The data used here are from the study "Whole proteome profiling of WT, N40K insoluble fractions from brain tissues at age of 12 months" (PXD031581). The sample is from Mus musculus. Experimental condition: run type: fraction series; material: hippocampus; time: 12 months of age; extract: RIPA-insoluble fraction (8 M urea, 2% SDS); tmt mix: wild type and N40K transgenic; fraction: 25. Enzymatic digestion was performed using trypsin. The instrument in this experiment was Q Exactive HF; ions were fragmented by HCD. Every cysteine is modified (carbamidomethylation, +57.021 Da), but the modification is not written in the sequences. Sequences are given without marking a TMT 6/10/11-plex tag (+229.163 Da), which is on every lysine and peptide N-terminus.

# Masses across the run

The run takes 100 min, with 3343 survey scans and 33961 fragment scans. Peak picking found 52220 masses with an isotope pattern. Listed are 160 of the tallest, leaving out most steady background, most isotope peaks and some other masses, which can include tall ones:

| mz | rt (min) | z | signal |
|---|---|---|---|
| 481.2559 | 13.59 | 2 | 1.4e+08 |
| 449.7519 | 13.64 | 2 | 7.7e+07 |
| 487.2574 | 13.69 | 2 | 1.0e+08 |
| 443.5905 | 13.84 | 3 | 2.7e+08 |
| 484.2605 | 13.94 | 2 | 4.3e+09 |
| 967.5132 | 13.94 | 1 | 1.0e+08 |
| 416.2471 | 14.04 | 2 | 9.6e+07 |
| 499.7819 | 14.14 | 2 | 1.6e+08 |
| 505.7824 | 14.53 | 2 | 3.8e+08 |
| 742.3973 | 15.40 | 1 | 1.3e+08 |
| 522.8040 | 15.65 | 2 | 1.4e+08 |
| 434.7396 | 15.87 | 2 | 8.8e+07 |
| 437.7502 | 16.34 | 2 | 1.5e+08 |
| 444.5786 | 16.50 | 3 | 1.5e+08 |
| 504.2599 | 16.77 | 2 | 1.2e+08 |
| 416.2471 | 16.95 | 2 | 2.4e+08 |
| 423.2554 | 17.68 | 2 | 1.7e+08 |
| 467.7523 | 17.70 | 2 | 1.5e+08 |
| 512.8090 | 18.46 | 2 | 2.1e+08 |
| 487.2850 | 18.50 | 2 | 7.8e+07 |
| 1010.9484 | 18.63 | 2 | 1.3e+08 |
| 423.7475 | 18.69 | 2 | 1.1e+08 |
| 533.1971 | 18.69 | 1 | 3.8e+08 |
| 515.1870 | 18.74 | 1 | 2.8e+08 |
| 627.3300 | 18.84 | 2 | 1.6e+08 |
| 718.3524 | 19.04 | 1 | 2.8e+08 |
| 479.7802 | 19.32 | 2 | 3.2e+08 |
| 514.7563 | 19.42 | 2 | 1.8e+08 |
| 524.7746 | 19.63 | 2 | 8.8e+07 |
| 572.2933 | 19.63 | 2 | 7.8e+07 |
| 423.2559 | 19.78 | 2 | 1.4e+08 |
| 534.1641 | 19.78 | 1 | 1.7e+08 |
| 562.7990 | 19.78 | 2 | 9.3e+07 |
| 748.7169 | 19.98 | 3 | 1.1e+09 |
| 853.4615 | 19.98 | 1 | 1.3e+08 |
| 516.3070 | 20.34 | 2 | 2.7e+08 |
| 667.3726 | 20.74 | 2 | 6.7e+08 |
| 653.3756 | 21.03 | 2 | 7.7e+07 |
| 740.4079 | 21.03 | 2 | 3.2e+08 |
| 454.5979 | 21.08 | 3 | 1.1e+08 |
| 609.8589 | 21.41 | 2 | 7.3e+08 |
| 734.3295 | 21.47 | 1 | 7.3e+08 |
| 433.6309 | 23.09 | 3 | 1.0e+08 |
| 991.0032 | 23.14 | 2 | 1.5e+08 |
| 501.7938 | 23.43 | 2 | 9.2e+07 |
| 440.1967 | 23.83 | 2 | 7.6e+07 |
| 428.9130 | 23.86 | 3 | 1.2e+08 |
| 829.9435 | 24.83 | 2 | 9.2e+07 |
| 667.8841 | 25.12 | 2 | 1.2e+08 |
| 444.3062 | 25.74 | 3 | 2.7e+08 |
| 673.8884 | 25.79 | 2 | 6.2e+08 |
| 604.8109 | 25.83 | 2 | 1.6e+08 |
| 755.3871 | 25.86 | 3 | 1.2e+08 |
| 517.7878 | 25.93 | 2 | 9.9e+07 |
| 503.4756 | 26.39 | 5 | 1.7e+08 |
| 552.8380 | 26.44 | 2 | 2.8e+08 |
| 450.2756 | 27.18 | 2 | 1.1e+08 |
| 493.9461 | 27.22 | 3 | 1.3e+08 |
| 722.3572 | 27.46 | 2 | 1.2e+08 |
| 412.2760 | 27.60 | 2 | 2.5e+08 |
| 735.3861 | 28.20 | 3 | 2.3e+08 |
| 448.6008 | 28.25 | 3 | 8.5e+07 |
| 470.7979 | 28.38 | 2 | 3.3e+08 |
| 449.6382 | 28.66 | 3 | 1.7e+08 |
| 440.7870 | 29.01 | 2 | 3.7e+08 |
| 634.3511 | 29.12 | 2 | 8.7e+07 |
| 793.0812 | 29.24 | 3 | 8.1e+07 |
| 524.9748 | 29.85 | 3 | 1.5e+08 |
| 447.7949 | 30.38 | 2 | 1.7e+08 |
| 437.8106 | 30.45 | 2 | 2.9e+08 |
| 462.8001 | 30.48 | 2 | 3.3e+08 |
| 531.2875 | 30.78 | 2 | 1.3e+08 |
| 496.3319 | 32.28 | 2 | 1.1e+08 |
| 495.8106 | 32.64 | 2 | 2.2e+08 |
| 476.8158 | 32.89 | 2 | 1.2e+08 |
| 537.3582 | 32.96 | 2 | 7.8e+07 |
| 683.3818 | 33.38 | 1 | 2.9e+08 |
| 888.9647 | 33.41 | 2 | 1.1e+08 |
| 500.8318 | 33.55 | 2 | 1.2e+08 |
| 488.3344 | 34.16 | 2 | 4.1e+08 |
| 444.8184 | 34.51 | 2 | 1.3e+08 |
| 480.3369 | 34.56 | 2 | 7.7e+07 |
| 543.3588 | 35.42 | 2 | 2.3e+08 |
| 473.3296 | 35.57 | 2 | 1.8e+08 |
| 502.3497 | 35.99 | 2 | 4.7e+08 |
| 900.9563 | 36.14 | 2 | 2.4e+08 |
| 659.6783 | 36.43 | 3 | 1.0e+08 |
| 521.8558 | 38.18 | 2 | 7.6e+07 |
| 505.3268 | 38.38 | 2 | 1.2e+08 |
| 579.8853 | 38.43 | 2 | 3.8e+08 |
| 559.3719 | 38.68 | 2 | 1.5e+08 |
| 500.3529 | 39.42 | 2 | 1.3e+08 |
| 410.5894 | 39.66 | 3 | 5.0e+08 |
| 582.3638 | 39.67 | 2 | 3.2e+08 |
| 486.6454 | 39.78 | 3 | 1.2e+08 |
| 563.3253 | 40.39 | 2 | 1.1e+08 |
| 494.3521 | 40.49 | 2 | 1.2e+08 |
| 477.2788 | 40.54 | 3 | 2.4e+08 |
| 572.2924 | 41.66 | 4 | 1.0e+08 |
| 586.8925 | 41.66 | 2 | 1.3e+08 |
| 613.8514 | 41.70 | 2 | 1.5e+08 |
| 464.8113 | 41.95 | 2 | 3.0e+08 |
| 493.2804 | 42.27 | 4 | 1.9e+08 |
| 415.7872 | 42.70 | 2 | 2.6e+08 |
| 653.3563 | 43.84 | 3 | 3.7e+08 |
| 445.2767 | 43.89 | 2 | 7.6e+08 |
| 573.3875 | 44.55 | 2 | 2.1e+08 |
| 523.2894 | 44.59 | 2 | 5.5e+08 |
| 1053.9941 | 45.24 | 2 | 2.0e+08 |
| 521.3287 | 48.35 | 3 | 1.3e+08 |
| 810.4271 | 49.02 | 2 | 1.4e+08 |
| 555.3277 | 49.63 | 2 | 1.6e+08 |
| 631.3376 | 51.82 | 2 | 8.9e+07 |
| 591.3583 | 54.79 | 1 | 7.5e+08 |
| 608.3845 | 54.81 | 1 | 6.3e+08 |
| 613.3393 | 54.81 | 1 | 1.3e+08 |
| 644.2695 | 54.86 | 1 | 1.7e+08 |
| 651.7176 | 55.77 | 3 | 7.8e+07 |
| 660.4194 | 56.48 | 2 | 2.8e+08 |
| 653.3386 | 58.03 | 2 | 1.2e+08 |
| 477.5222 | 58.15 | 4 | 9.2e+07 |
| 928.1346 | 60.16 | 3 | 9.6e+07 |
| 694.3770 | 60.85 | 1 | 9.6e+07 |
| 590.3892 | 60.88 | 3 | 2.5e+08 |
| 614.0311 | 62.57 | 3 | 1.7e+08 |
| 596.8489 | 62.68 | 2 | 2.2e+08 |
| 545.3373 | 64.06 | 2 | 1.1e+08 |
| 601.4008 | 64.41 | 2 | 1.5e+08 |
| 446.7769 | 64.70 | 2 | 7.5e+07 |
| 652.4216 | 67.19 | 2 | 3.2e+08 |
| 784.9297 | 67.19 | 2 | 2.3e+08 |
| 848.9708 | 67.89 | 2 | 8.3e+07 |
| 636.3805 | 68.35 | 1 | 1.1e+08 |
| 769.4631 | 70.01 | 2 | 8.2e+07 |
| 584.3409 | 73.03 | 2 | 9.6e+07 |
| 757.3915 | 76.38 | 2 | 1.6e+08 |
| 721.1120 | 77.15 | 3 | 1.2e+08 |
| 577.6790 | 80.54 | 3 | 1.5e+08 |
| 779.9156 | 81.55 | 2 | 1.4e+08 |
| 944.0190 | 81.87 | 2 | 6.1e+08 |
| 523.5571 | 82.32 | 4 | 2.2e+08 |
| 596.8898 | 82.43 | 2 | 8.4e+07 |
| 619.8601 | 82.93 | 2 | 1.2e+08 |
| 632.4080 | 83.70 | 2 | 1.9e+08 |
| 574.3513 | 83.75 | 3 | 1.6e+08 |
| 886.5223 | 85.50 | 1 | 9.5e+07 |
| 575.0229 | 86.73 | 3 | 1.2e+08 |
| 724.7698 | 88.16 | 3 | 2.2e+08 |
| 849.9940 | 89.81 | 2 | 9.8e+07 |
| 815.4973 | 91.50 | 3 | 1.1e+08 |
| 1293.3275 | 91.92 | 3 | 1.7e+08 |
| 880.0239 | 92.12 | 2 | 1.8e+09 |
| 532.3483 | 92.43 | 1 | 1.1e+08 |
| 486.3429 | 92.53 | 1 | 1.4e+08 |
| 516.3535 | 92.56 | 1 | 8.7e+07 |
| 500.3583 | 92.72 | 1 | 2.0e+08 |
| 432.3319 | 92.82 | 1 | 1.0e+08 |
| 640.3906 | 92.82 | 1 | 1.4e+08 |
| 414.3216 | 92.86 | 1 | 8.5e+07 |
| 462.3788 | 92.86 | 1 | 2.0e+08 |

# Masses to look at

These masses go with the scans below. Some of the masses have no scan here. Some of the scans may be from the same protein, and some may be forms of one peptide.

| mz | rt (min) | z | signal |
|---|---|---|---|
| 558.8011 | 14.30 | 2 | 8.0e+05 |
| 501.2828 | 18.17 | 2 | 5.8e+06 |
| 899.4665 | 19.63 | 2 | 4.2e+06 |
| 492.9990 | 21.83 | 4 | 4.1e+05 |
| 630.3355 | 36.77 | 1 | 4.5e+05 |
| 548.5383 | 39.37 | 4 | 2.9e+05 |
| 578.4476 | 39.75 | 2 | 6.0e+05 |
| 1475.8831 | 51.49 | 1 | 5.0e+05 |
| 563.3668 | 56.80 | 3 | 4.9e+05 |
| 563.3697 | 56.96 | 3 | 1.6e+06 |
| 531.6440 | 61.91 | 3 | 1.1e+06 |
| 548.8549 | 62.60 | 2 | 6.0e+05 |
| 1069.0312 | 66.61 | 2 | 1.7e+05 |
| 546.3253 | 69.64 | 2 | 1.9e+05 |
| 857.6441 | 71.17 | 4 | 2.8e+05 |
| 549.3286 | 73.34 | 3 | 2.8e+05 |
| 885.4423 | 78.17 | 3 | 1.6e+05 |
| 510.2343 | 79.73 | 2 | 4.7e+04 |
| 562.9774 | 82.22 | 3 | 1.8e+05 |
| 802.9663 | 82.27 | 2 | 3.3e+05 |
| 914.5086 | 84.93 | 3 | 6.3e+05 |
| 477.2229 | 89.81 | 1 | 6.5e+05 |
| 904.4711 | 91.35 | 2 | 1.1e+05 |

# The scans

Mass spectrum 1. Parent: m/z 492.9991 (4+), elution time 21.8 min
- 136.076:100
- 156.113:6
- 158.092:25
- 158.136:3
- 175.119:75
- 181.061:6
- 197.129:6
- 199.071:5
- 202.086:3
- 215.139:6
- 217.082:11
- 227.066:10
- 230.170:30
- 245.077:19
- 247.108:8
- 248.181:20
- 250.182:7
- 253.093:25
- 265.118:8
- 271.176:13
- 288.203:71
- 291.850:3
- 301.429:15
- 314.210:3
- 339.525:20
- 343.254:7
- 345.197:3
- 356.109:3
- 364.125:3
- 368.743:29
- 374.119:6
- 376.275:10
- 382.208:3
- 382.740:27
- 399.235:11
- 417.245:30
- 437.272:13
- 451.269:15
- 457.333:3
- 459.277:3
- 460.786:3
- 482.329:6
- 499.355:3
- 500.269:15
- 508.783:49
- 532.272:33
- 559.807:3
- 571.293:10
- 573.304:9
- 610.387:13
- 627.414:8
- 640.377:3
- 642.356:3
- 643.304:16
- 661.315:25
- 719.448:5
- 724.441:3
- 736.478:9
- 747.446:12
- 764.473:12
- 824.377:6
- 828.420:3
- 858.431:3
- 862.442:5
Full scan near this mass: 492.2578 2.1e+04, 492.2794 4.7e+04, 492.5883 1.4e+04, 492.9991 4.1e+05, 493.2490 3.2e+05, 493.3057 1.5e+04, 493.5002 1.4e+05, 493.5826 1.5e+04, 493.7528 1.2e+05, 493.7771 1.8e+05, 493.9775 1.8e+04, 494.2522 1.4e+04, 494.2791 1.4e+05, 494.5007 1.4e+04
Peptide candidates:
- LRQHHDEYEDEIR - high, 99%
Peak labels: 136.076 (imm Y), 158.092 (y(1)-NH3), 175.119 (y(1)), 217.082 (DE-CO internal), 227.066 (DE-H2O internal), 230.170 (tag ion), 245.077 (DE internal), 250.182 (b(2)(2+)), 253.093 (HD internal), 271.176 (y(2)-NH3), 288.203 (y(2)), 314.210 (b(3)(2+)), 339.525 (b(6)(3+)), 343.254 (b(1)), 356.109 (EDE-H2O internal), 374.119 (EDE internal), 382.740 (b(4)(2+)), 399.235 (y(3)-H2O), 417.245 (y(3)), 451.269 (b(5)(2+)), 482.329 (b(2)-NH3), 499.355 (b(2)), 500.269 (b(6)-NH3(2+)), 508.783 (b(6)(2+)), 532.272 (y(4)), 573.304 (b(7)(2+)), 610.387 (b(3)-NH3), 627.414 (b(3)), 643.304 (y(5)-H2O), 661.315 (y(5)), 736.478 (a(4)), 747.446 (b(4)-NH3), 764.473 (b(4)), 824.377 (y(6))

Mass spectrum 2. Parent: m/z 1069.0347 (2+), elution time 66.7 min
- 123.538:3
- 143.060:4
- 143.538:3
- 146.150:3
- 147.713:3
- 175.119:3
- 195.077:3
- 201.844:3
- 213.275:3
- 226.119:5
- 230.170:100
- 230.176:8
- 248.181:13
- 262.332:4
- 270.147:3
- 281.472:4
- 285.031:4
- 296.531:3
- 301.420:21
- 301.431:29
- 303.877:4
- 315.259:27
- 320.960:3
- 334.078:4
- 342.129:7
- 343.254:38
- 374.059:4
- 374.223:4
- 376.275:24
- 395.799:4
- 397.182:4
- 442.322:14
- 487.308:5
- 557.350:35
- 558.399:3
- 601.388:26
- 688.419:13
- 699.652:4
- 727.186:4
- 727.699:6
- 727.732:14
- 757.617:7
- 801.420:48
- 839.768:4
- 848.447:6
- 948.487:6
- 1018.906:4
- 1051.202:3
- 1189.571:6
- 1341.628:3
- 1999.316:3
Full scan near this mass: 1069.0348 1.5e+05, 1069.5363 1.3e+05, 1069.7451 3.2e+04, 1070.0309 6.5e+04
Peptide candidates:
- LVDEDFPEDCSPQK - high, 99%
Peak labels: 226.119 (PQ internal), 230.170 (tag ion), 315.259 (a(1)), 342.129 (PED internal), 343.254 (b(1)), 376.275 (y(1)), 442.322 (b(2)), 487.308 (y(2)-NH3), 557.350 (b(3)), 601.388 (y(3)), 688.419 (y(4)), 801.420 (b(5)), 848.447 (y(5)), 948.487 (b(6)), 1189.571 (y(8))

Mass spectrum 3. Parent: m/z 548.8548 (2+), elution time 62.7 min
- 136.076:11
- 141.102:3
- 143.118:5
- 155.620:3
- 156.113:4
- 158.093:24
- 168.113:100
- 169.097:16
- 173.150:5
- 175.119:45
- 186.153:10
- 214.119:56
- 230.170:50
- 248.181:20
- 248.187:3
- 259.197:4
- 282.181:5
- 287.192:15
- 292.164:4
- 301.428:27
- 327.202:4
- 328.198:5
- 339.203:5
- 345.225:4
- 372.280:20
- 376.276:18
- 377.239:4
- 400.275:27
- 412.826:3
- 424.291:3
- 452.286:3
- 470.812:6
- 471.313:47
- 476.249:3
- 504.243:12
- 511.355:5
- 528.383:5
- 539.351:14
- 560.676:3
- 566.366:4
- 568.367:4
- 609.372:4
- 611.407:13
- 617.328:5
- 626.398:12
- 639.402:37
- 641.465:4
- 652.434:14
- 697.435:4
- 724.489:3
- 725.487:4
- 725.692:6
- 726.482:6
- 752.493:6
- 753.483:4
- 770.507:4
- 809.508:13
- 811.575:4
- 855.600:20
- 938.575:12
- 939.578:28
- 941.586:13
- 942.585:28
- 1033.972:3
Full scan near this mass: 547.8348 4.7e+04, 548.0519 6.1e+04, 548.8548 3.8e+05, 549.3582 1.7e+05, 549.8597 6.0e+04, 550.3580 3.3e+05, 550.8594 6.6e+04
Peptide candidates:
- GLAPALGLR - high, 99%
Peak labels: 158.093 (y(1)-NH3), 175.119 (y(1)), 230.170 (tag ion), 259.197 (a(1)), 282.181 (LAP internal), 287.192 (b(1)), 328.198 (y(3)-NH3), 339.203 (PALG internal), 345.225 (y(3)), 372.280 (a(2)), 400.275 (b(2)), 452.286 (PALGL internal), 471.313 (b(3)), 568.367 (b(4)), 609.372 (y(6)-NH3), 611.407 (a(5)), 626.398 (y(6)), 639.402 (b(5)), 697.435 (y(7)), 724.489 (a(6)), 752.493 (b(6)), 809.508 (b(7))

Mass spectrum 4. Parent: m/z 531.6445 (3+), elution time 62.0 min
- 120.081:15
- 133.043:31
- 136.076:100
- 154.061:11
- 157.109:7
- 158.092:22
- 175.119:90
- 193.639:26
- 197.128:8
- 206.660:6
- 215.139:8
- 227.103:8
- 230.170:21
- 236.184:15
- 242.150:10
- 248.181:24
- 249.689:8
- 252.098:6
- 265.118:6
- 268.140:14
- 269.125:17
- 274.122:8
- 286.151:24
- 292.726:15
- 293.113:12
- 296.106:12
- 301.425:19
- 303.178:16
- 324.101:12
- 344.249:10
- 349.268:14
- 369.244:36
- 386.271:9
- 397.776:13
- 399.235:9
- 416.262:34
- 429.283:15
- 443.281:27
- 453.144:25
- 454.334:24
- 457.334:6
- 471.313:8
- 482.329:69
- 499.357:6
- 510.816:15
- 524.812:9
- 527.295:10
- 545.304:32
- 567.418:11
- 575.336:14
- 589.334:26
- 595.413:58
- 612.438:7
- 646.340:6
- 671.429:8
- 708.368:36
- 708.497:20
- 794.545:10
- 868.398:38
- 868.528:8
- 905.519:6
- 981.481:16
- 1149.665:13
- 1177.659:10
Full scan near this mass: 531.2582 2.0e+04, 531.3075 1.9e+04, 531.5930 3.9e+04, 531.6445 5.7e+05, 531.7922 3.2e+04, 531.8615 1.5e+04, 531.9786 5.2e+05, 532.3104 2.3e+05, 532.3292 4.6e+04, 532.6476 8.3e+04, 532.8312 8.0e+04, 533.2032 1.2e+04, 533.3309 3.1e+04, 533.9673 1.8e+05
Peptide candidates:
- RLILCYEIQR - high, 99%
Peak labels: 133.043 (imm C(cam)), 136.076 (imm Y), 157.109 (y(1)-H2O), 158.092 (y(1)-NH3), 175.119 (y(1)), 193.639 (b(1)(2+)), 230.170 (tag ion), 242.150 (IQ internal), 265.118 (YE-CO internal), 274.122 (LC internal), 286.151 (y(2)-NH3), 293.113 (YE internal), 296.106 (CY-CO internal), 303.178 (y(2)), 324.101 (CY internal), 386.271 (b(1)), 399.235 (y(3)-NH3), 416.262 (y(3)), 443.281 (b(5)(2+)), 453.144 (CYE internal), 482.329 (b(2)-NH3), 499.357 (b(2)), 524.812 (b(6)(2+)), 527.295 (y(4)-H2O), 545.304 (y(4)), 589.334 (b(7)(2+)), 595.413 (b(3)-NH3), 612.438 (b(3)), 708.368 (y(5)), 708.497 (b(4)-NH3), 868.398 (y(6)), 868.528 (b(5)-NH3), 981.481 (y(7)), 1149.665 (a(7)), 1177.659 (b(7))

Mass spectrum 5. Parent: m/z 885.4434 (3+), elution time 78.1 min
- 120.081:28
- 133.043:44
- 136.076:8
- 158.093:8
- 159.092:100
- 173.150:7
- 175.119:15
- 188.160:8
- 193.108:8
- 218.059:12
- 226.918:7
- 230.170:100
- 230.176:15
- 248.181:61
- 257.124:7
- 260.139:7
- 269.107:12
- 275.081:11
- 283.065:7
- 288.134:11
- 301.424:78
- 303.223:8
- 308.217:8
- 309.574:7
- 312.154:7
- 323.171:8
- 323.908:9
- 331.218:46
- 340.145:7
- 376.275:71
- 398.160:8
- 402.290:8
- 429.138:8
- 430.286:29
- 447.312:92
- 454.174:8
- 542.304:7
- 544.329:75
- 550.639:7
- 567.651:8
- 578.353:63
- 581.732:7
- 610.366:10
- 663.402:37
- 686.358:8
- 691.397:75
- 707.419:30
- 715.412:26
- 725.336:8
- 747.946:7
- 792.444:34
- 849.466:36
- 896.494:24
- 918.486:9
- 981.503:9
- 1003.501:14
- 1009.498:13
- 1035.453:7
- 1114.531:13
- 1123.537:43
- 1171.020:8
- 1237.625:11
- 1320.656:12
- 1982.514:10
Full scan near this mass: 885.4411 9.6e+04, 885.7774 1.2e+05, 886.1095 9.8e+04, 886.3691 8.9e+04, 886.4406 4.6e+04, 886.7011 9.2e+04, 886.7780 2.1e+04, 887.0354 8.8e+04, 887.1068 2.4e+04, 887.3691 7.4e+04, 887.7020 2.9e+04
Peptide candidates:
- TVNFTGCNLTWQGACHMAK - high, 99%
Peak labels: 120.081 (imm F), 133.043 (imm C(cam)), 159.092 (imm W), 218.059 (GC internal), 230.170 (tag ion), 257.124 (QGA internal), 260.139 (TW-CO internal), 269.107 (HM internal), 275.081 (CN internal), 288.134 (TW internal), 303.223 (a(1)), 331.218 (b(1)), 340.145 (HMA internal), 376.275 (y(1)), 402.290 (a(2)), 429.138 (CHM internal), 430.286 (b(2)), 447.312 (y(2)), 544.329 (b(3)), 578.353 (y(3)), 663.402 (a(4)), 691.397 (b(4)), 715.412 (y(4)), 792.444 (b(5)), 849.466 (b(6)), 981.503 (a(7)), 1003.501 (y(7)), 1009.498 (b(7)), 1114.531 (y(8)-NH3), 1123.537 (b(8)), 1320.656 (b(10)-NH3)

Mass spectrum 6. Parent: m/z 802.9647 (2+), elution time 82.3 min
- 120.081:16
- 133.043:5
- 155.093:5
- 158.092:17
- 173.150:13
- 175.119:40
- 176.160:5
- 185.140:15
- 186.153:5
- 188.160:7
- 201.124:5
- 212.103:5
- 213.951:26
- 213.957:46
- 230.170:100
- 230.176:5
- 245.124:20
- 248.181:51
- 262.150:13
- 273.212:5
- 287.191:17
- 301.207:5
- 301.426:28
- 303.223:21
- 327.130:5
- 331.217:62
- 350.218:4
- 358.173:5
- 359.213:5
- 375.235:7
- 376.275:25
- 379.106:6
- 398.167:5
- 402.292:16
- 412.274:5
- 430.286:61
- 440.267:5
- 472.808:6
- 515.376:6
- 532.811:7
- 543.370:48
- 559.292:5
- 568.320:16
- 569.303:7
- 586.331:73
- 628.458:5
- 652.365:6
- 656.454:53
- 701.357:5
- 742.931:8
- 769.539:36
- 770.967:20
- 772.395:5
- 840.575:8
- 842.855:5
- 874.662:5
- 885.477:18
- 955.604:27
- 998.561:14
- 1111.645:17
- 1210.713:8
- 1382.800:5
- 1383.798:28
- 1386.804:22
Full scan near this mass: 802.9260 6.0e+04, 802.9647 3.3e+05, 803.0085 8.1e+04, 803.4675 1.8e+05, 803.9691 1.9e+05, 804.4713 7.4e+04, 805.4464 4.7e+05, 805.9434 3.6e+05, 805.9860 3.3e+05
Peptide candidates:
- TVLLLADQM[Oxidation]ISR - high, 99%
Peak labels: 158.092 (y(1)-NH3), 175.119 (y(1)), 230.170 (tag ion), 245.124 (y(2)-NH3), 262.150 (y(2)), 303.223 (a(1)), 331.217 (b(1)), 375.235 (y(3)), 402.292 (a(2)), 412.274 (b(2)-H2O), 430.286 (b(2)), 515.376 (a(3)), 543.370 (b(3)), 586.331 (y(5)-CH4SO), 628.458 (a(4)), 656.454 (b(4)), 701.357 (y(6)-CH4SO), 769.539 (b(5)), 770.967 (precursor-CH4SO(2+)), 772.395 (y(7)-CH4SO), 840.575 (b(6)), 885.477 (y(8)-CH4SO), 955.604 (b(7)), 998.561 (y(9)-CH4SO), 1111.645 (y(10)-CH4SO), 1210.713 (y(11)-CH4SO)

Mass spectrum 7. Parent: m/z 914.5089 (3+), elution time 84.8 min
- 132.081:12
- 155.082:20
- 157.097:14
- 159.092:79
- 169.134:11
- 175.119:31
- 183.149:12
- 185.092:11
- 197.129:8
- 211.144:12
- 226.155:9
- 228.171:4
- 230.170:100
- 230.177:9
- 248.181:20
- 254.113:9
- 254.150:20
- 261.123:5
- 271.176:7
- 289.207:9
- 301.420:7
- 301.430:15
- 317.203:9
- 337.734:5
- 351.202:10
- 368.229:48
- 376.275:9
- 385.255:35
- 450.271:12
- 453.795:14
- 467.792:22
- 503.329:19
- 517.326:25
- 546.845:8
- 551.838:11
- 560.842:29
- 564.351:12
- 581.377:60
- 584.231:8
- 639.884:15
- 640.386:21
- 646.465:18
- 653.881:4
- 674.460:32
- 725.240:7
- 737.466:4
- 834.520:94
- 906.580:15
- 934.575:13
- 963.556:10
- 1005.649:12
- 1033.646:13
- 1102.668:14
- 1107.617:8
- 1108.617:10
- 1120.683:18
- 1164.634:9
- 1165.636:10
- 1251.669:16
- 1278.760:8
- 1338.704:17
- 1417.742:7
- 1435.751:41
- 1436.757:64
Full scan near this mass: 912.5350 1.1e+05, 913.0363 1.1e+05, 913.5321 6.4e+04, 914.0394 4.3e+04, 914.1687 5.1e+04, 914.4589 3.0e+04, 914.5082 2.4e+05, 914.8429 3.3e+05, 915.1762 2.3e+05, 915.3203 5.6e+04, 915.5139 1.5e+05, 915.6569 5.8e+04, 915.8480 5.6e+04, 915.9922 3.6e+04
Peptide candidates:
- SKPYVSWPSSGGSEPGVPVPLR - high, 99%
Peak labels: 155.082 (PG internal), 157.097 (GV internal), 159.092 (imm W), 169.134 (VP-CO internal), 175.119 (y(1)), 183.149 (PL-CO internal), 185.092 (PS internal), 197.129 (VP internal), 211.144 (PL internal), 230.170 (tag ion), 254.150 (PGV internal), 261.123 (PY internal), 271.176 (y(2)-NH3), 289.207 (a(1)), 317.203 (b(1)), 337.734 (b(2)(2+)), 351.202 (PGVP internal), 368.229 (y(3)-NH3), 385.255 (y(3)), 450.271 (PGVPV internal), 467.792 (b(4)(2+)), 517.326 (b(5)(2+)), 551.838 (b(6)-H2O(2+)), 560.842 (b(6)(2+)), 564.351 (y(5)-NH3), 581.377 (y(5)), 646.465 (a(2)), 653.881 (b(7)(2+)), 674.460 (b(2)), 737.466 (y(7)), 834.520 (y(8)), 906.580 (a(4)), 934.575 (b(4)), 963.556 (y(9)), 1005.649 (a(5)), 1033.646 (b(5)), 1102.668 (b(6)-H2O), 1107.617 (y(11)), 1108.617 (y(11) isotope), 1120.683 (b(6)), 1164.634 (y(12)), 1165.636 (y(12) isotope), 1251.669 (y(13)), 1338.704 (y(14)), 1417.742 (y(15)-H2O), 1435.751 (y(15)), 1436.757 (y(15) isotope)

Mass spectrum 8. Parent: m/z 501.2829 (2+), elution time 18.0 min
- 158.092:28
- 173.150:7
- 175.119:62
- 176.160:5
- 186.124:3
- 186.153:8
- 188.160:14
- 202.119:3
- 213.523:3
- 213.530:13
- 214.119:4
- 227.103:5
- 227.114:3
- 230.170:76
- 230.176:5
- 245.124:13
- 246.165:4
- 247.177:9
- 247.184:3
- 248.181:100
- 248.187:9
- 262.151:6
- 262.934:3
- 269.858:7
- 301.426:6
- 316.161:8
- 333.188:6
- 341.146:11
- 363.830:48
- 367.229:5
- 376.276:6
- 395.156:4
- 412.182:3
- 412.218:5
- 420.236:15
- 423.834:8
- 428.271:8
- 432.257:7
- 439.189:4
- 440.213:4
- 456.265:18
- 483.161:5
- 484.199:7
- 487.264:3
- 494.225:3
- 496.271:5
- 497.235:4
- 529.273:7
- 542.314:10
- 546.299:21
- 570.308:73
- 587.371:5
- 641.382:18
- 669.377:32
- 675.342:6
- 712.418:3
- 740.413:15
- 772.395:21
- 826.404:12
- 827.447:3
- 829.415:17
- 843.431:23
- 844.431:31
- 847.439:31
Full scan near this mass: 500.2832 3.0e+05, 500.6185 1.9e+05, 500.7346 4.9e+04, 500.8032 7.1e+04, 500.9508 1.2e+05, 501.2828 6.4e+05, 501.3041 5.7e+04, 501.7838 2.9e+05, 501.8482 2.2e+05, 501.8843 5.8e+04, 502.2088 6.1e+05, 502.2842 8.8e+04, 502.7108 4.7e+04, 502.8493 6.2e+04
Peptide candidates:
- PENVASR - high, 99%
Peak labels: 158.092 (y(1)-NH3), 175.119 (y(1)), 230.170 (tag ion), 245.124 (y(2)-NH3), 262.151 (y(2)), 316.161 (y(3)-NH3), 333.188 (y(3)), 428.271 (a(2)), 432.257 (y(4)), 456.265 (b(2)), 529.273 (y(5)-NH3), 542.314 (a(3)), 546.299 (y(5)), 570.308 (b(3)), 641.382 (a(4)), 669.377 (b(4)), 675.342 (y(6)), 712.418 (a(5)), 740.413 (b(5)), 827.447 (b(6))

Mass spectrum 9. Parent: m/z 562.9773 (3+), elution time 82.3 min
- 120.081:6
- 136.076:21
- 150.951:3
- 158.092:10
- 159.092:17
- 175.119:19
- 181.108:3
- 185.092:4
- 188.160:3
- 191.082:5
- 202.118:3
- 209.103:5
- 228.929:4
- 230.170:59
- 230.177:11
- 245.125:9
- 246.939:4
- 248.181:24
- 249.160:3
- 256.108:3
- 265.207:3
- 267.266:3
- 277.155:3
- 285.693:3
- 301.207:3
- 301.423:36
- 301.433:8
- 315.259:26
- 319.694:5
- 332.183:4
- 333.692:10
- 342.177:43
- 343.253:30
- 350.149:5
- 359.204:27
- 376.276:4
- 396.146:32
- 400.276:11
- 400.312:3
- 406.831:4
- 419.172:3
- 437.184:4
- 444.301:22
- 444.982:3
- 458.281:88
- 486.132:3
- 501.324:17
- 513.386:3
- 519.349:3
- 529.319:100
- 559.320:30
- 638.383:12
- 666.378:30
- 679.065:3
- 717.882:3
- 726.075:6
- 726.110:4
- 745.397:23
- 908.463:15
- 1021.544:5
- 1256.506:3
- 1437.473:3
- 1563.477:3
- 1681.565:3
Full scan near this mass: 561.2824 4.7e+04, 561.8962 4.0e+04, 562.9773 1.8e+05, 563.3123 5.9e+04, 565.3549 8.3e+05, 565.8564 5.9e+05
Peptide candidates:
- LDAHLYWSIPSR - high, 99%
Peak labels: 136.076 (imm Y), 158.092 (y(1)-NH3), 159.092 (imm W), 175.119 (y(1)), 181.108 (AH-CO internal), 185.092 (PS internal), 209.103 (AH internal), 230.170 (tag ion), 245.125 (y(2)-NH3), 249.160 (LY-CO internal), 277.155 (LY internal), 315.259 (a(1)), 333.692 (b(4)(2+)), 342.177 (y(3)-NH3), 343.253 (b(1)), 350.149 (YW internal), 359.204 (y(3)), 419.172 (YWS-H2O internal), 437.184 (YWS internal), 458.281 (b(2)), 501.324 (a(3)), 529.319 (b(3)), 559.320 (y(5)), 638.383 (a(4)), 666.378 (b(4)), 745.397 (y(6)), 908.463 (y(7)), 1021.544 (y(8))

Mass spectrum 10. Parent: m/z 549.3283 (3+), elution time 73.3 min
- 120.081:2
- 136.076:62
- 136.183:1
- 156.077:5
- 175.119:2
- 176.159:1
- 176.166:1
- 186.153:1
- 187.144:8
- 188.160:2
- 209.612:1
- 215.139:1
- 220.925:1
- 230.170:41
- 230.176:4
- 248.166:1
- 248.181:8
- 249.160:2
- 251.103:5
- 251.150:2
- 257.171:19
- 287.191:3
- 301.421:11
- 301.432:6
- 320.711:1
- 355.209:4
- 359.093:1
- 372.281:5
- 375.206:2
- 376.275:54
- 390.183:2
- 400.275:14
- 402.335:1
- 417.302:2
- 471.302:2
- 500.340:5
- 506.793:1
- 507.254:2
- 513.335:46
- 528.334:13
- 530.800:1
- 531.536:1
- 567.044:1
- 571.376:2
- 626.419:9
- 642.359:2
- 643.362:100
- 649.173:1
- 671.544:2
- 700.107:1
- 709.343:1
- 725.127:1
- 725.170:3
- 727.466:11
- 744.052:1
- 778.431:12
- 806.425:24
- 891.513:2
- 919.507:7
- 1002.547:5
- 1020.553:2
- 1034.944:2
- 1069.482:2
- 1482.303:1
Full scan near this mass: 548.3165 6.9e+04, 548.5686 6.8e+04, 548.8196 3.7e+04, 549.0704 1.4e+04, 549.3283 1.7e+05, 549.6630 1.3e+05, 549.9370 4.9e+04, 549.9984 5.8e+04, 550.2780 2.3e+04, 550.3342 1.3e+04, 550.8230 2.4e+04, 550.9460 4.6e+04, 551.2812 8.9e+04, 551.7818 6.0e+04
Peptide candidates:
- GLQDYLTIHK - high, 99%
Peak labels: 136.076 (imm Y), 187.144 (LT-CO internal), 215.139 (LT internal), 230.170 (tag ion), 251.150 (IH internal), 257.171 (y(2)(2+)), 287.191 (b(1)), 372.281 (a(2)), 376.275 (y(1)), 400.275 (b(2)), 500.340 (a(3)), 513.335 (y(2)), 528.334 (b(3)), 626.419 (y(3)), 643.362 (b(4)), 727.466 (y(4)), 778.431 (a(5)), 806.425 (b(5)), 891.513 (a(6)), 919.507 (b(6)), 1002.547 (b(7)-H2O), 1020.553 (b(7))

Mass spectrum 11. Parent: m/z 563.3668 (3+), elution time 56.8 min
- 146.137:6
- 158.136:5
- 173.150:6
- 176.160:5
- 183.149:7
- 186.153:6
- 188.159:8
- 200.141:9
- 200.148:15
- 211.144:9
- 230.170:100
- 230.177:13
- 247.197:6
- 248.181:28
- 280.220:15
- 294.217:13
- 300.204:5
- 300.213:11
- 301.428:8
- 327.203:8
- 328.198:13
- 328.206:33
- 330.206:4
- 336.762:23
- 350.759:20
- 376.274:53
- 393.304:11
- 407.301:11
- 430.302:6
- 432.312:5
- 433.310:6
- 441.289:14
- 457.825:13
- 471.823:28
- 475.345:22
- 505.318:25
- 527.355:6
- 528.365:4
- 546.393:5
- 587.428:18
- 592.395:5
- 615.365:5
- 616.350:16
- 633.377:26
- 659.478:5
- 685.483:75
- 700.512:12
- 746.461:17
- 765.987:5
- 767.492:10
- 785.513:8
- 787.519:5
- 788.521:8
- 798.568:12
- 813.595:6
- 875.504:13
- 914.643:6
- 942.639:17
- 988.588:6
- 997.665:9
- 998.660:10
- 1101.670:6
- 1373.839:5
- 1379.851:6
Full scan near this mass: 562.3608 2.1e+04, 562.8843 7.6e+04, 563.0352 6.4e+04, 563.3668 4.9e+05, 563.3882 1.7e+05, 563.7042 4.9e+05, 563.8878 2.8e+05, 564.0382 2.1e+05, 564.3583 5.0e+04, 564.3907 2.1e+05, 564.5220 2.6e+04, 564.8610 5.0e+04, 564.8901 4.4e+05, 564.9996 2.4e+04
Peptide candidates:
- KLIEIQEK - fairly high, 90%
Peak labels: 230.170 (tag ion), 294.217 (b(1)(2+)), 350.759 (b(2)(2+)), 376.274 (y(1)), 407.301 (b(3)(2+)), 471.823 (b(4)(2+)), 505.318 (y(2)), 528.365 (b(5)(2+)), 587.428 (b(1)), 592.395 (b(6)(2+)), 615.365 (y(3)-H2O), 616.350 (y(3)-NH3), 633.377 (y(3)), 700.512 (b(2)), 746.461 (y(4)), 813.595 (b(3)), 875.504 (y(5)), 914.643 (a(4)), 942.639 (b(4)), 988.588 (y(6)), 1101.670 (y(7))

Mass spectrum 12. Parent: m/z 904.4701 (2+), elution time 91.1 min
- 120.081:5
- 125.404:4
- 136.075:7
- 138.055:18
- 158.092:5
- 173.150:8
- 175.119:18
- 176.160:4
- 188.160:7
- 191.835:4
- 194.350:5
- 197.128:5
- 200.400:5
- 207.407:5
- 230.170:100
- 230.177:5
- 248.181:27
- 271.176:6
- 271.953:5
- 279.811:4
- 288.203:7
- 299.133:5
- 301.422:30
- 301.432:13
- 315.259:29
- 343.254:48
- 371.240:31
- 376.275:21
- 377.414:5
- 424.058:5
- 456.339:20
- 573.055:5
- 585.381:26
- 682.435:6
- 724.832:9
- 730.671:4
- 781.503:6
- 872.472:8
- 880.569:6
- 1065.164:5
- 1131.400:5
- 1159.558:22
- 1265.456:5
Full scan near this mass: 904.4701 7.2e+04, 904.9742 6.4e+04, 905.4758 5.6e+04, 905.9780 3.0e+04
Peptide candidates:
- LLEPVVCM[Oxidation]SDMLR - medium, 70%
- LLEPVVCMSDM[Oxidation]LR - very low, 25%
Peak labels, assuming the first: 158.092 (y(1)-NH3), 175.119 (y(1)), 230.170 (tag ion), 271.176 (y(2)-NH3), 288.203 (y(2)), 315.259 (a(1)), 343.254 (b(1)), 456.339 (b(2)), 585.381 (b(3)), 682.435 (b(4)), 724.832 (y(12)-NH3(2+)), 781.503 (b(5)), 872.472 (precursor-CH4SO(2+)), 880.569 (b(6)), 1159.558 (y(10)-CH4SO)

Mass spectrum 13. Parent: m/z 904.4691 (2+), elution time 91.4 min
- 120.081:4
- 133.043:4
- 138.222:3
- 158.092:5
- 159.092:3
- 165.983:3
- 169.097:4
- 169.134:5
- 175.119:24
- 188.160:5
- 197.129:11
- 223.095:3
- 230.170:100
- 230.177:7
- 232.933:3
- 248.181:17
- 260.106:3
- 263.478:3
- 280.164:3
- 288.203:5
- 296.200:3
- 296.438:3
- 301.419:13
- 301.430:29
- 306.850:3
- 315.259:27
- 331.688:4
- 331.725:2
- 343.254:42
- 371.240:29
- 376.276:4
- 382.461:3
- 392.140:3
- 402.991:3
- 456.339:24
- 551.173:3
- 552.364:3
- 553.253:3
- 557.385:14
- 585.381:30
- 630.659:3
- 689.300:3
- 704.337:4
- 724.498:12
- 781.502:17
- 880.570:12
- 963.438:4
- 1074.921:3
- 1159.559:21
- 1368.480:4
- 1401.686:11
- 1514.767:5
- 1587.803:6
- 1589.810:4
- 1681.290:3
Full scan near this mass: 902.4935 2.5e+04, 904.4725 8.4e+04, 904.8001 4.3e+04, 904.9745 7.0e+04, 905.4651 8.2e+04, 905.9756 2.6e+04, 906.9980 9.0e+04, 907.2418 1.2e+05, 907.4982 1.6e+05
Peptide candidates:
- LLEPVVCM[Oxidation]SDMLR - medium, 65%
- LLEPVVCMSDM[Oxidation]LR - very low, 30%
Peak labels, assuming the first: 133.043 (imm C(cam)), 158.092 (y(1)-NH3), 175.119 (y(1)), 230.170 (tag ion), 288.203 (y(2)), 296.200 (PVV internal), 315.259 (a(1)), 343.254 (b(1)), 456.339 (b(2)), 557.385 (a(3)), 585.381 (b(3)), 704.337 (y(6)-CH4SO), 781.502 (b(5)), 880.570 (b(6)), 963.438 (y(8)-CH4SO), 1159.559 (y(10)-CH4SO), 1401.686 (y(12)-CH4SO)

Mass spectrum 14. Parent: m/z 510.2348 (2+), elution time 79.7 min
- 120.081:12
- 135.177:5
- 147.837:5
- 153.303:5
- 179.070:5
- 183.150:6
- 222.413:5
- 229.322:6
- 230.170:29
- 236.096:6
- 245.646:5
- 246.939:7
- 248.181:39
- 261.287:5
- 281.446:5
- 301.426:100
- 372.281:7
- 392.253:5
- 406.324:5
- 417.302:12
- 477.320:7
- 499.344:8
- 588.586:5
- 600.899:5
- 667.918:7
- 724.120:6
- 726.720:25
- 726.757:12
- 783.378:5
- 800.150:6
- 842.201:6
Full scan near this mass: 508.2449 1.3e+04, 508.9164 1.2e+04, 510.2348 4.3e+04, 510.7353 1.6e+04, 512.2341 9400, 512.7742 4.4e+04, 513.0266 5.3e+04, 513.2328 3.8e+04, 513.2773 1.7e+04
Peptide candidates: unidentified

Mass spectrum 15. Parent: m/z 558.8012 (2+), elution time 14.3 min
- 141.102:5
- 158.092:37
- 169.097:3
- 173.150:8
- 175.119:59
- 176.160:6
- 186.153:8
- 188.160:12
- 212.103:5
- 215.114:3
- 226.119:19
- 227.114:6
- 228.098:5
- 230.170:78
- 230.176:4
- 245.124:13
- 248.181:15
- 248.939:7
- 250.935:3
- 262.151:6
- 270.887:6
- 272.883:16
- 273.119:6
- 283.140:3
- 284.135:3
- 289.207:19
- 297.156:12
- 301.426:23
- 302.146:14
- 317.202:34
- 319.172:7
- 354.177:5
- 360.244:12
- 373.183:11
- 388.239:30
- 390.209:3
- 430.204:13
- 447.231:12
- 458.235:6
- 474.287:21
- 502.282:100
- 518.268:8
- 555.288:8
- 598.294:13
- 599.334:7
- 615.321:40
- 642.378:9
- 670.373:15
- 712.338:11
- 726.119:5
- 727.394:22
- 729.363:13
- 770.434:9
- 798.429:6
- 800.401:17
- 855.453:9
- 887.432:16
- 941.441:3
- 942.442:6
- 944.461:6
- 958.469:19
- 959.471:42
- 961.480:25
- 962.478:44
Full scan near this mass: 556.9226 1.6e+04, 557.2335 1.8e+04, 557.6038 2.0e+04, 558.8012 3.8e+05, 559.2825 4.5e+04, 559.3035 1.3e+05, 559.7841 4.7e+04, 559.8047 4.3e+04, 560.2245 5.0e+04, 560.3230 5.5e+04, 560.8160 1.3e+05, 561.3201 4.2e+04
Peptide candidates:
- SANPAGAGSR - high, 99%
Peak labels: 141.102 (PA-CO internal), 158.092 (y(1)-NH3), 169.097 (PA internal), 175.119 (y(1)), 212.103 (NP internal), 215.114 (y(5)-H2O(2+)), 226.119 (PAG internal), 230.170 (tag ion), 245.124 (y(2)-NH3), 262.151 (y(2)), 273.119 (GAGS internal), 283.140 (ANP internal), 289.207 (a(1)), 297.156 (PAGA internal), 302.146 (y(3)-NH3), 317.202 (b(1)), 319.172 (y(3)), 354.177 (ANPA internal), 360.244 (a(2)), 373.183 (y(4)-NH3), 388.239 (b(2)), 390.209 (y(4)), 430.204 (y(5)-NH3), 447.231 (y(5)), 474.287 (a(3)), 502.282 (b(3)), 518.268 (y(6)), 598.294 (y(7)-NH3), 599.334 (b(4)), 615.321 (y(7)), 642.378 (a(5)), 670.373 (b(5)), 712.338 (y(8)-NH3), 727.394 (b(6)), 729.363 (y(8)), 770.434 (a(7)), 798.429 (b(7)), 800.401 (y(9)), 855.453 (b(8))

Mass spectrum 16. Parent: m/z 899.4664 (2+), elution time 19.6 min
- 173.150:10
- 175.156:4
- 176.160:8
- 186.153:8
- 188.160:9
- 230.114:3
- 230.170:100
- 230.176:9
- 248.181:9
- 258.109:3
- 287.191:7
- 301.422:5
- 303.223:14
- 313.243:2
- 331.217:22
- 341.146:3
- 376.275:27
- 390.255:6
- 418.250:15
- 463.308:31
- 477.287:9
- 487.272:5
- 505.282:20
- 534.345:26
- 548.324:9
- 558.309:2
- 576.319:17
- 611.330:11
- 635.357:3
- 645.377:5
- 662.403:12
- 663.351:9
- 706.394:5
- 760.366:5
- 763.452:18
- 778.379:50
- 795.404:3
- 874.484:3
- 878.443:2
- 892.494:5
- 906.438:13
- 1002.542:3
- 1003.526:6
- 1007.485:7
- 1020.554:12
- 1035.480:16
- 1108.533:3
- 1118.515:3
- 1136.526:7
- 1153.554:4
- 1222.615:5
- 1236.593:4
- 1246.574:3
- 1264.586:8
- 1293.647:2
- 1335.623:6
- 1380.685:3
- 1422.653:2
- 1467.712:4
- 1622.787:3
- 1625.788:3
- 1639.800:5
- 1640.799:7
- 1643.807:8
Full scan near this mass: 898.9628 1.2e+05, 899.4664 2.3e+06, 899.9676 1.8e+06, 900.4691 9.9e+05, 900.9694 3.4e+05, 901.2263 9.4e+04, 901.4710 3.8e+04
Peptide candidates:
- TSSASDQETQASK - high, 99%
Peak labels: 230.114 (TQ internal), 230.170 (tag ion), 258.109 (QE internal), 303.223 (a(1)), 331.217 (b(1)), 376.275 (y(1)), 390.255 (a(2)), 418.250 (b(2)), 463.308 (y(2)), 477.287 (a(3)), 487.272 (b(3)-H2O), 505.282 (b(3)), 534.345 (y(3)), 548.324 (a(4)), 558.309 (b(4)-H2O), 576.319 (b(4)), 635.357 (a(5)), 645.377 (y(4)-NH3), 662.403 (y(4)), 663.351 (b(5)), 760.366 (b(6)-H2O), 763.452 (y(5)), 778.379 (b(6)), 874.484 (y(6)-H2O), 878.443 (a(7)), 892.494 (y(6)), 906.438 (b(7)), 1002.542 (y(7)-H2O), 1003.526 (y(7)-NH3), 1007.485 (a(8)), 1020.554 (y(7)), 1035.480 (b(8)), 1108.533 (a(9)), 1118.515 (b(9)-H2O), 1136.526 (b(9)), 1222.615 (y(9)), 1236.593 (a(10)), 1246.574 (b(10)-H2O), 1264.586 (b(10)), 1293.647 (y(10)), 1335.623 (b(11)), 1380.685 (y(11)), 1422.653 (b(12)), 1467.712 (y(12))

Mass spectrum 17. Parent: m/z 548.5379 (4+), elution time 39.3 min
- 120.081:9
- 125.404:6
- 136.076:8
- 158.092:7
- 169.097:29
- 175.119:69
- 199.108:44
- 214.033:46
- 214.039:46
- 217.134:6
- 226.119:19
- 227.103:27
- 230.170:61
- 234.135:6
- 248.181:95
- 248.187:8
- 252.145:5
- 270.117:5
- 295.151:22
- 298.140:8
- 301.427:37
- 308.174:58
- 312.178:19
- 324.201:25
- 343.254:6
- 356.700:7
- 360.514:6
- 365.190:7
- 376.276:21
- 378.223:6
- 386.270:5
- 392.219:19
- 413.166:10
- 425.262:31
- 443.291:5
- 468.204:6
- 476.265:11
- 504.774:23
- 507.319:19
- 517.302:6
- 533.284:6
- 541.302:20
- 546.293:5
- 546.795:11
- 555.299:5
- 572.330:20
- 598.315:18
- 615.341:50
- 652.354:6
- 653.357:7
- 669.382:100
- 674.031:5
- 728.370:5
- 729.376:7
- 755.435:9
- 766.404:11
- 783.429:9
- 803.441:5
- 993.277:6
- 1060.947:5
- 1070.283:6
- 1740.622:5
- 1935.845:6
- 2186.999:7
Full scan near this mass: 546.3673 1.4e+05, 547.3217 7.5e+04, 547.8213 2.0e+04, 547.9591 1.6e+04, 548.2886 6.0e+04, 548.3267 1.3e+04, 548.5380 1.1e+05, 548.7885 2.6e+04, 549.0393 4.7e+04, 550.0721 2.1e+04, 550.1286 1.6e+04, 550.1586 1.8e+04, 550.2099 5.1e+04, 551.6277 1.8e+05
Peptide candidates:
- GRGDPAPAGTPEADPFLHR with an M+1 precursor - high, 99%
Peak labels: 120.081 (imm F), 158.092 (y(1)-NH3), 169.097 (PA internal), 175.119 (y(1)), 199.108 (TP internal), 226.119 (PAG internal), 227.103 (PE internal), 230.170 (tag ion), 295.151 (y(2)-NH3), 298.140 (PEA internal), 308.174 (b(4)(2+)), 312.178 (y(2)), 356.700 (b(5)(2+)), 392.219 (b(6)(2+)), 413.166 (PEAD internal), 425.262 (y(3)), 443.291 (b(2)), 476.265 (b(8)(2+)), 504.774 (b(9)(2+)), 546.293 (b(10)-H2O(2+)), 546.795 (b(10)-H2O(2+) isotope), 555.299 (b(10)(2+)), 572.330 (y(4)), 598.315 (b(4)-NH3), 615.341 (b(4)), 652.354 (y(5)-NH3), 653.357 (y(5)-NH3 isotope), 669.382 (y(5)), 755.435 (a(6)), 766.404 (b(6)-NH3), 783.429 (b(6))

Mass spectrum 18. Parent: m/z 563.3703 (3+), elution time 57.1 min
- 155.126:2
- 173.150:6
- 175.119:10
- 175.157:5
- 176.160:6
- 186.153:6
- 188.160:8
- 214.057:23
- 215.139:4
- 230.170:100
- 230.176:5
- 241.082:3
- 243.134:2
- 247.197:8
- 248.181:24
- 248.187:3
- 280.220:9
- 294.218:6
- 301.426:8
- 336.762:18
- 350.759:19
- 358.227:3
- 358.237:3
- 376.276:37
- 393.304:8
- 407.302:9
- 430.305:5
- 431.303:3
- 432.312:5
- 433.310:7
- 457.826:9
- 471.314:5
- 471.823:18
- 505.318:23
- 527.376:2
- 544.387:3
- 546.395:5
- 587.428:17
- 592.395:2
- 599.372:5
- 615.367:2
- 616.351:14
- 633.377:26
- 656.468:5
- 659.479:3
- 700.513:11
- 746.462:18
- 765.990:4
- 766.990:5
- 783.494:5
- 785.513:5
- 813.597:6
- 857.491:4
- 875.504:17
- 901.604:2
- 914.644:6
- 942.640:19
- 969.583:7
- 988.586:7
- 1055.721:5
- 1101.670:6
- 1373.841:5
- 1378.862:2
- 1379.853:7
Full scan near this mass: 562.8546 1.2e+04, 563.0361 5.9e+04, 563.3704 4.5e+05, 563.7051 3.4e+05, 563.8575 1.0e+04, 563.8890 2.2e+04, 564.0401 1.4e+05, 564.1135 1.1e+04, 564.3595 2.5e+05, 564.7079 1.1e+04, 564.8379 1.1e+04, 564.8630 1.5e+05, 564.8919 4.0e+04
The same precursor as scan 11 and at about the same time. The peaks in common include that scan's b(6)(2+), y(1), y(2), y(3), y(4), y(5), y(6) and y(7).
Peptide candidates:
- KLIEIQEK - high, 99%
Peak labels: 215.139 (IE-CO internal), 230.170 (tag ion), 243.134 (IE internal), 294.218 (b(1)(2+)), 350.759 (b(2)(2+)), 376.276 (y(1)), 407.302 (b(3)(2+)), 471.823 (b(4)(2+)), 505.318 (y(2)), 587.428 (b(1)), 592.395 (b(6)(2+)), 615.367 (y(3)-H2O), 616.351 (y(3)-NH3), 633.377 (y(3)), 700.513 (b(2)), 746.462 (y(4)), 813.597 (b(3)), 857.491 (y(5)-H2O), 875.504 (y(5)), 914.644 (a(4)), 942.640 (b(4)), 988.586 (y(6)), 1055.721 (b(5)), 1101.670 (y(7))

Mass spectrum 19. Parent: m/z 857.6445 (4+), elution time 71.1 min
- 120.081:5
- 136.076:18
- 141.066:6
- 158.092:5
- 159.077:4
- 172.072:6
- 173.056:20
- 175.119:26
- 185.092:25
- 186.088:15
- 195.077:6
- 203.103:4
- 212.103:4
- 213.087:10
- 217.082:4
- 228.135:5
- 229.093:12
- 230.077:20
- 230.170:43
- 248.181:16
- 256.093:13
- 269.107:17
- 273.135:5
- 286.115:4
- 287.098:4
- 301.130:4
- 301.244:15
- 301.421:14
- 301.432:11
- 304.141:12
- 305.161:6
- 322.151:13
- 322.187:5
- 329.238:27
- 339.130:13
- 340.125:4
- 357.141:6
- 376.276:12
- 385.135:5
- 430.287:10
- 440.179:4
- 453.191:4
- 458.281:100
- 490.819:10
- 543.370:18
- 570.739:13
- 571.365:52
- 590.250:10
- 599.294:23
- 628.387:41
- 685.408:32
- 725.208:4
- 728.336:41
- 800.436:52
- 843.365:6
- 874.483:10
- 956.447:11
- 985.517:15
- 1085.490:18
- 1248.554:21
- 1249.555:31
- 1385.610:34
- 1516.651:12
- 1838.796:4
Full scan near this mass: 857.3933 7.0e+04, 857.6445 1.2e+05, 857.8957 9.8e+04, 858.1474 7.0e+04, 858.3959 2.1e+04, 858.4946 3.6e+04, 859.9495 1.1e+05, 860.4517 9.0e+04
Peptide candidates:
- VEIGGDGQTTDGTEPSHMHYELDENYFR with an M+1 precursor - high, 99%
Peak labels: 120.081 (imm F), 136.076 (imm Y), 141.066 (GT-H2O internal), 158.092 (y(1)-NH3), 159.077 (GT internal), 173.056 (GD internal), 175.119 (y(1)), 185.092 (PS internal), 186.088 (GQ internal), 203.103 (TT internal), 217.082 (TD internal), 228.135 (IGG internal), 230.077 (GGD internal), 230.170 (tag ion), 269.107 (HM internal), 273.135 (HY-CO internal), 287.098 (GGDG internal), 301.130 (HY internal), 301.244 (a(1)), 304.141 (PSH-H2O internal), 305.161 (y(2)-NH3), 322.151 (PSH internal), 322.187 (y(2)), 329.238 (b(1)), 430.287 (a(2)), 453.191 (PSHM internal), 458.281 (b(2)), 543.370 (a(3)), 571.365 (b(3)), 590.250 (PSHMH internal), 599.294 (y(4)), 628.387 (b(4)), 685.408 (b(5)), 728.336 (y(5)), 800.436 (b(6)), 843.365 (y(6)), 956.447 (y(7)), 985.517 (b(8)), 1085.490 (y(8)), 1248.554 (y(9)), 1249.555 (y(9) isotope), 1385.610 (y(10)), 1516.651 (y(11))

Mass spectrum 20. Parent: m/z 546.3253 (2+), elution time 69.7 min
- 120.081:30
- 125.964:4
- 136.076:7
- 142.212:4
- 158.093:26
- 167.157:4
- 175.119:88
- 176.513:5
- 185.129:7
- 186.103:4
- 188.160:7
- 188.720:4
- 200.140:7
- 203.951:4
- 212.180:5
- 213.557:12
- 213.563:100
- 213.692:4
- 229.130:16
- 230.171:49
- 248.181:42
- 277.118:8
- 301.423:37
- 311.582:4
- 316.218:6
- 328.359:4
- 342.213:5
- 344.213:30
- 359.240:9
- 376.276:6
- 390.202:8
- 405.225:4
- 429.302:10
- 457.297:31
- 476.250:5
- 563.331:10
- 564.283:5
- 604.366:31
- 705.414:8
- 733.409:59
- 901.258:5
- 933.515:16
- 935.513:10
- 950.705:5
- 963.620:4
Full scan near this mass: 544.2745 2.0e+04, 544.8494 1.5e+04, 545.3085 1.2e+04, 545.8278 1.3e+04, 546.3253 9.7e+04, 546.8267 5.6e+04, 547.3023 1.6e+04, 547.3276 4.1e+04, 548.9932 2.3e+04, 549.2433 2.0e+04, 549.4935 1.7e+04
Peptide candidates:
- NLFELAR - low, 40%
Peak labels: 120.081 (imm F), 158.093 (y(1)-NH3), 175.119 (y(1)), 185.129 (LA internal), 229.130 (y(2)-NH3), 230.171 (tag ion), 277.118 (FE internal), 316.218 (a(1)), 342.213 (y(3)-NH3), 344.213 (b(1)), 359.240 (y(3)), 390.202 (LFE internal), 429.302 (a(2)), 457.297 (b(2)), 604.366 (b(3)), 705.414 (a(4)), 733.409 (b(4))

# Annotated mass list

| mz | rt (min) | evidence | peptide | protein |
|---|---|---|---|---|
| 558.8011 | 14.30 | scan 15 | SANPAGAGSR | Clasp1 |
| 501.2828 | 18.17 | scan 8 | PENVASR | Cct4 |
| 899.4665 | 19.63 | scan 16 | TSSASDQETQASK | Cdc42bpb |
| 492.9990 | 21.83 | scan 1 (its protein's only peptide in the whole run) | LRQHHDEYEDEIR | Cpd (rests on one peptide) |
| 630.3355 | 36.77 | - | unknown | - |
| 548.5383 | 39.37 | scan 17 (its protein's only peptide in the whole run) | GRGDPAPAGTPEADPFLHR with an M+1 precursor | Cabp1 (rests on one peptide) |
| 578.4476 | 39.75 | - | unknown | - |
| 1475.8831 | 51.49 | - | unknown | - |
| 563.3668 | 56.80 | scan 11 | KLIEIQEK | Pcm1 |
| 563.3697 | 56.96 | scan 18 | KLIEIQEK | Pcm1 |
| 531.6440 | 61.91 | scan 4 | RLILCYEIQR | Cdc42bpb |
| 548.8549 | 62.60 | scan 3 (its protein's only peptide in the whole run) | GLAPALGLR | Cabp1 (rests on one peptide) |
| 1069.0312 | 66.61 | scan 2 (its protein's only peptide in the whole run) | LVDEDFPEDCSPQK | Rimoc1 (rests on one peptide) |
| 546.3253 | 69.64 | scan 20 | NLFELAR (only a guess) | Vps4a, if the peptide is right |
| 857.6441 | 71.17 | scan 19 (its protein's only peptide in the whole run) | VEIGGDGQTTDGTEPSHMHYELDENYFR with an M+1 precursor | Galc (rests on one peptide) |
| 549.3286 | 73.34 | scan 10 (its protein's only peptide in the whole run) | GLQDYLTIHK | Trhde (rests on one peptide) |
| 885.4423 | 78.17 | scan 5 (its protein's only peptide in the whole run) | TVNFTGCNLTWQGACHMAK | Cep78 (rests on one peptide) |
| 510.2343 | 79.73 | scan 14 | unknown | - |
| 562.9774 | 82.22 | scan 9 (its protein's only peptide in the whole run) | LDAHLYWSIPSR | Kcnj9 (rests on one peptide) |
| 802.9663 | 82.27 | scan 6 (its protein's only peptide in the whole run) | TVLLLADQM[Oxidation]ISR | Csnk1d (or a close relative) (rests on one peptide) |
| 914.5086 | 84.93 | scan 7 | SKPYVSWPSSGGSEPGVPVPLR | Cdc42bpb |
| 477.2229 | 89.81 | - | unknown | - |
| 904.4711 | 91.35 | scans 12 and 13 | LLEPVVCM[Oxidation]SDMLR (site uncertain) | Vps4a |

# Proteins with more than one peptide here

- Scans 3 and 17: 2 peptides of Calcium binding protein 1 (Cabp1, D3Z1M4). These scans cover residues 154-162 and 169-187 of its 350 residues.
- Scans 4, 7 and 16: 3 peptides of Serine/threonine-protein kinase MRCK beta (Cdc42bpb, Q7TT50). These scans cover residues 968-980, 1352-1361 and 1637-1658 of its 1713 residues.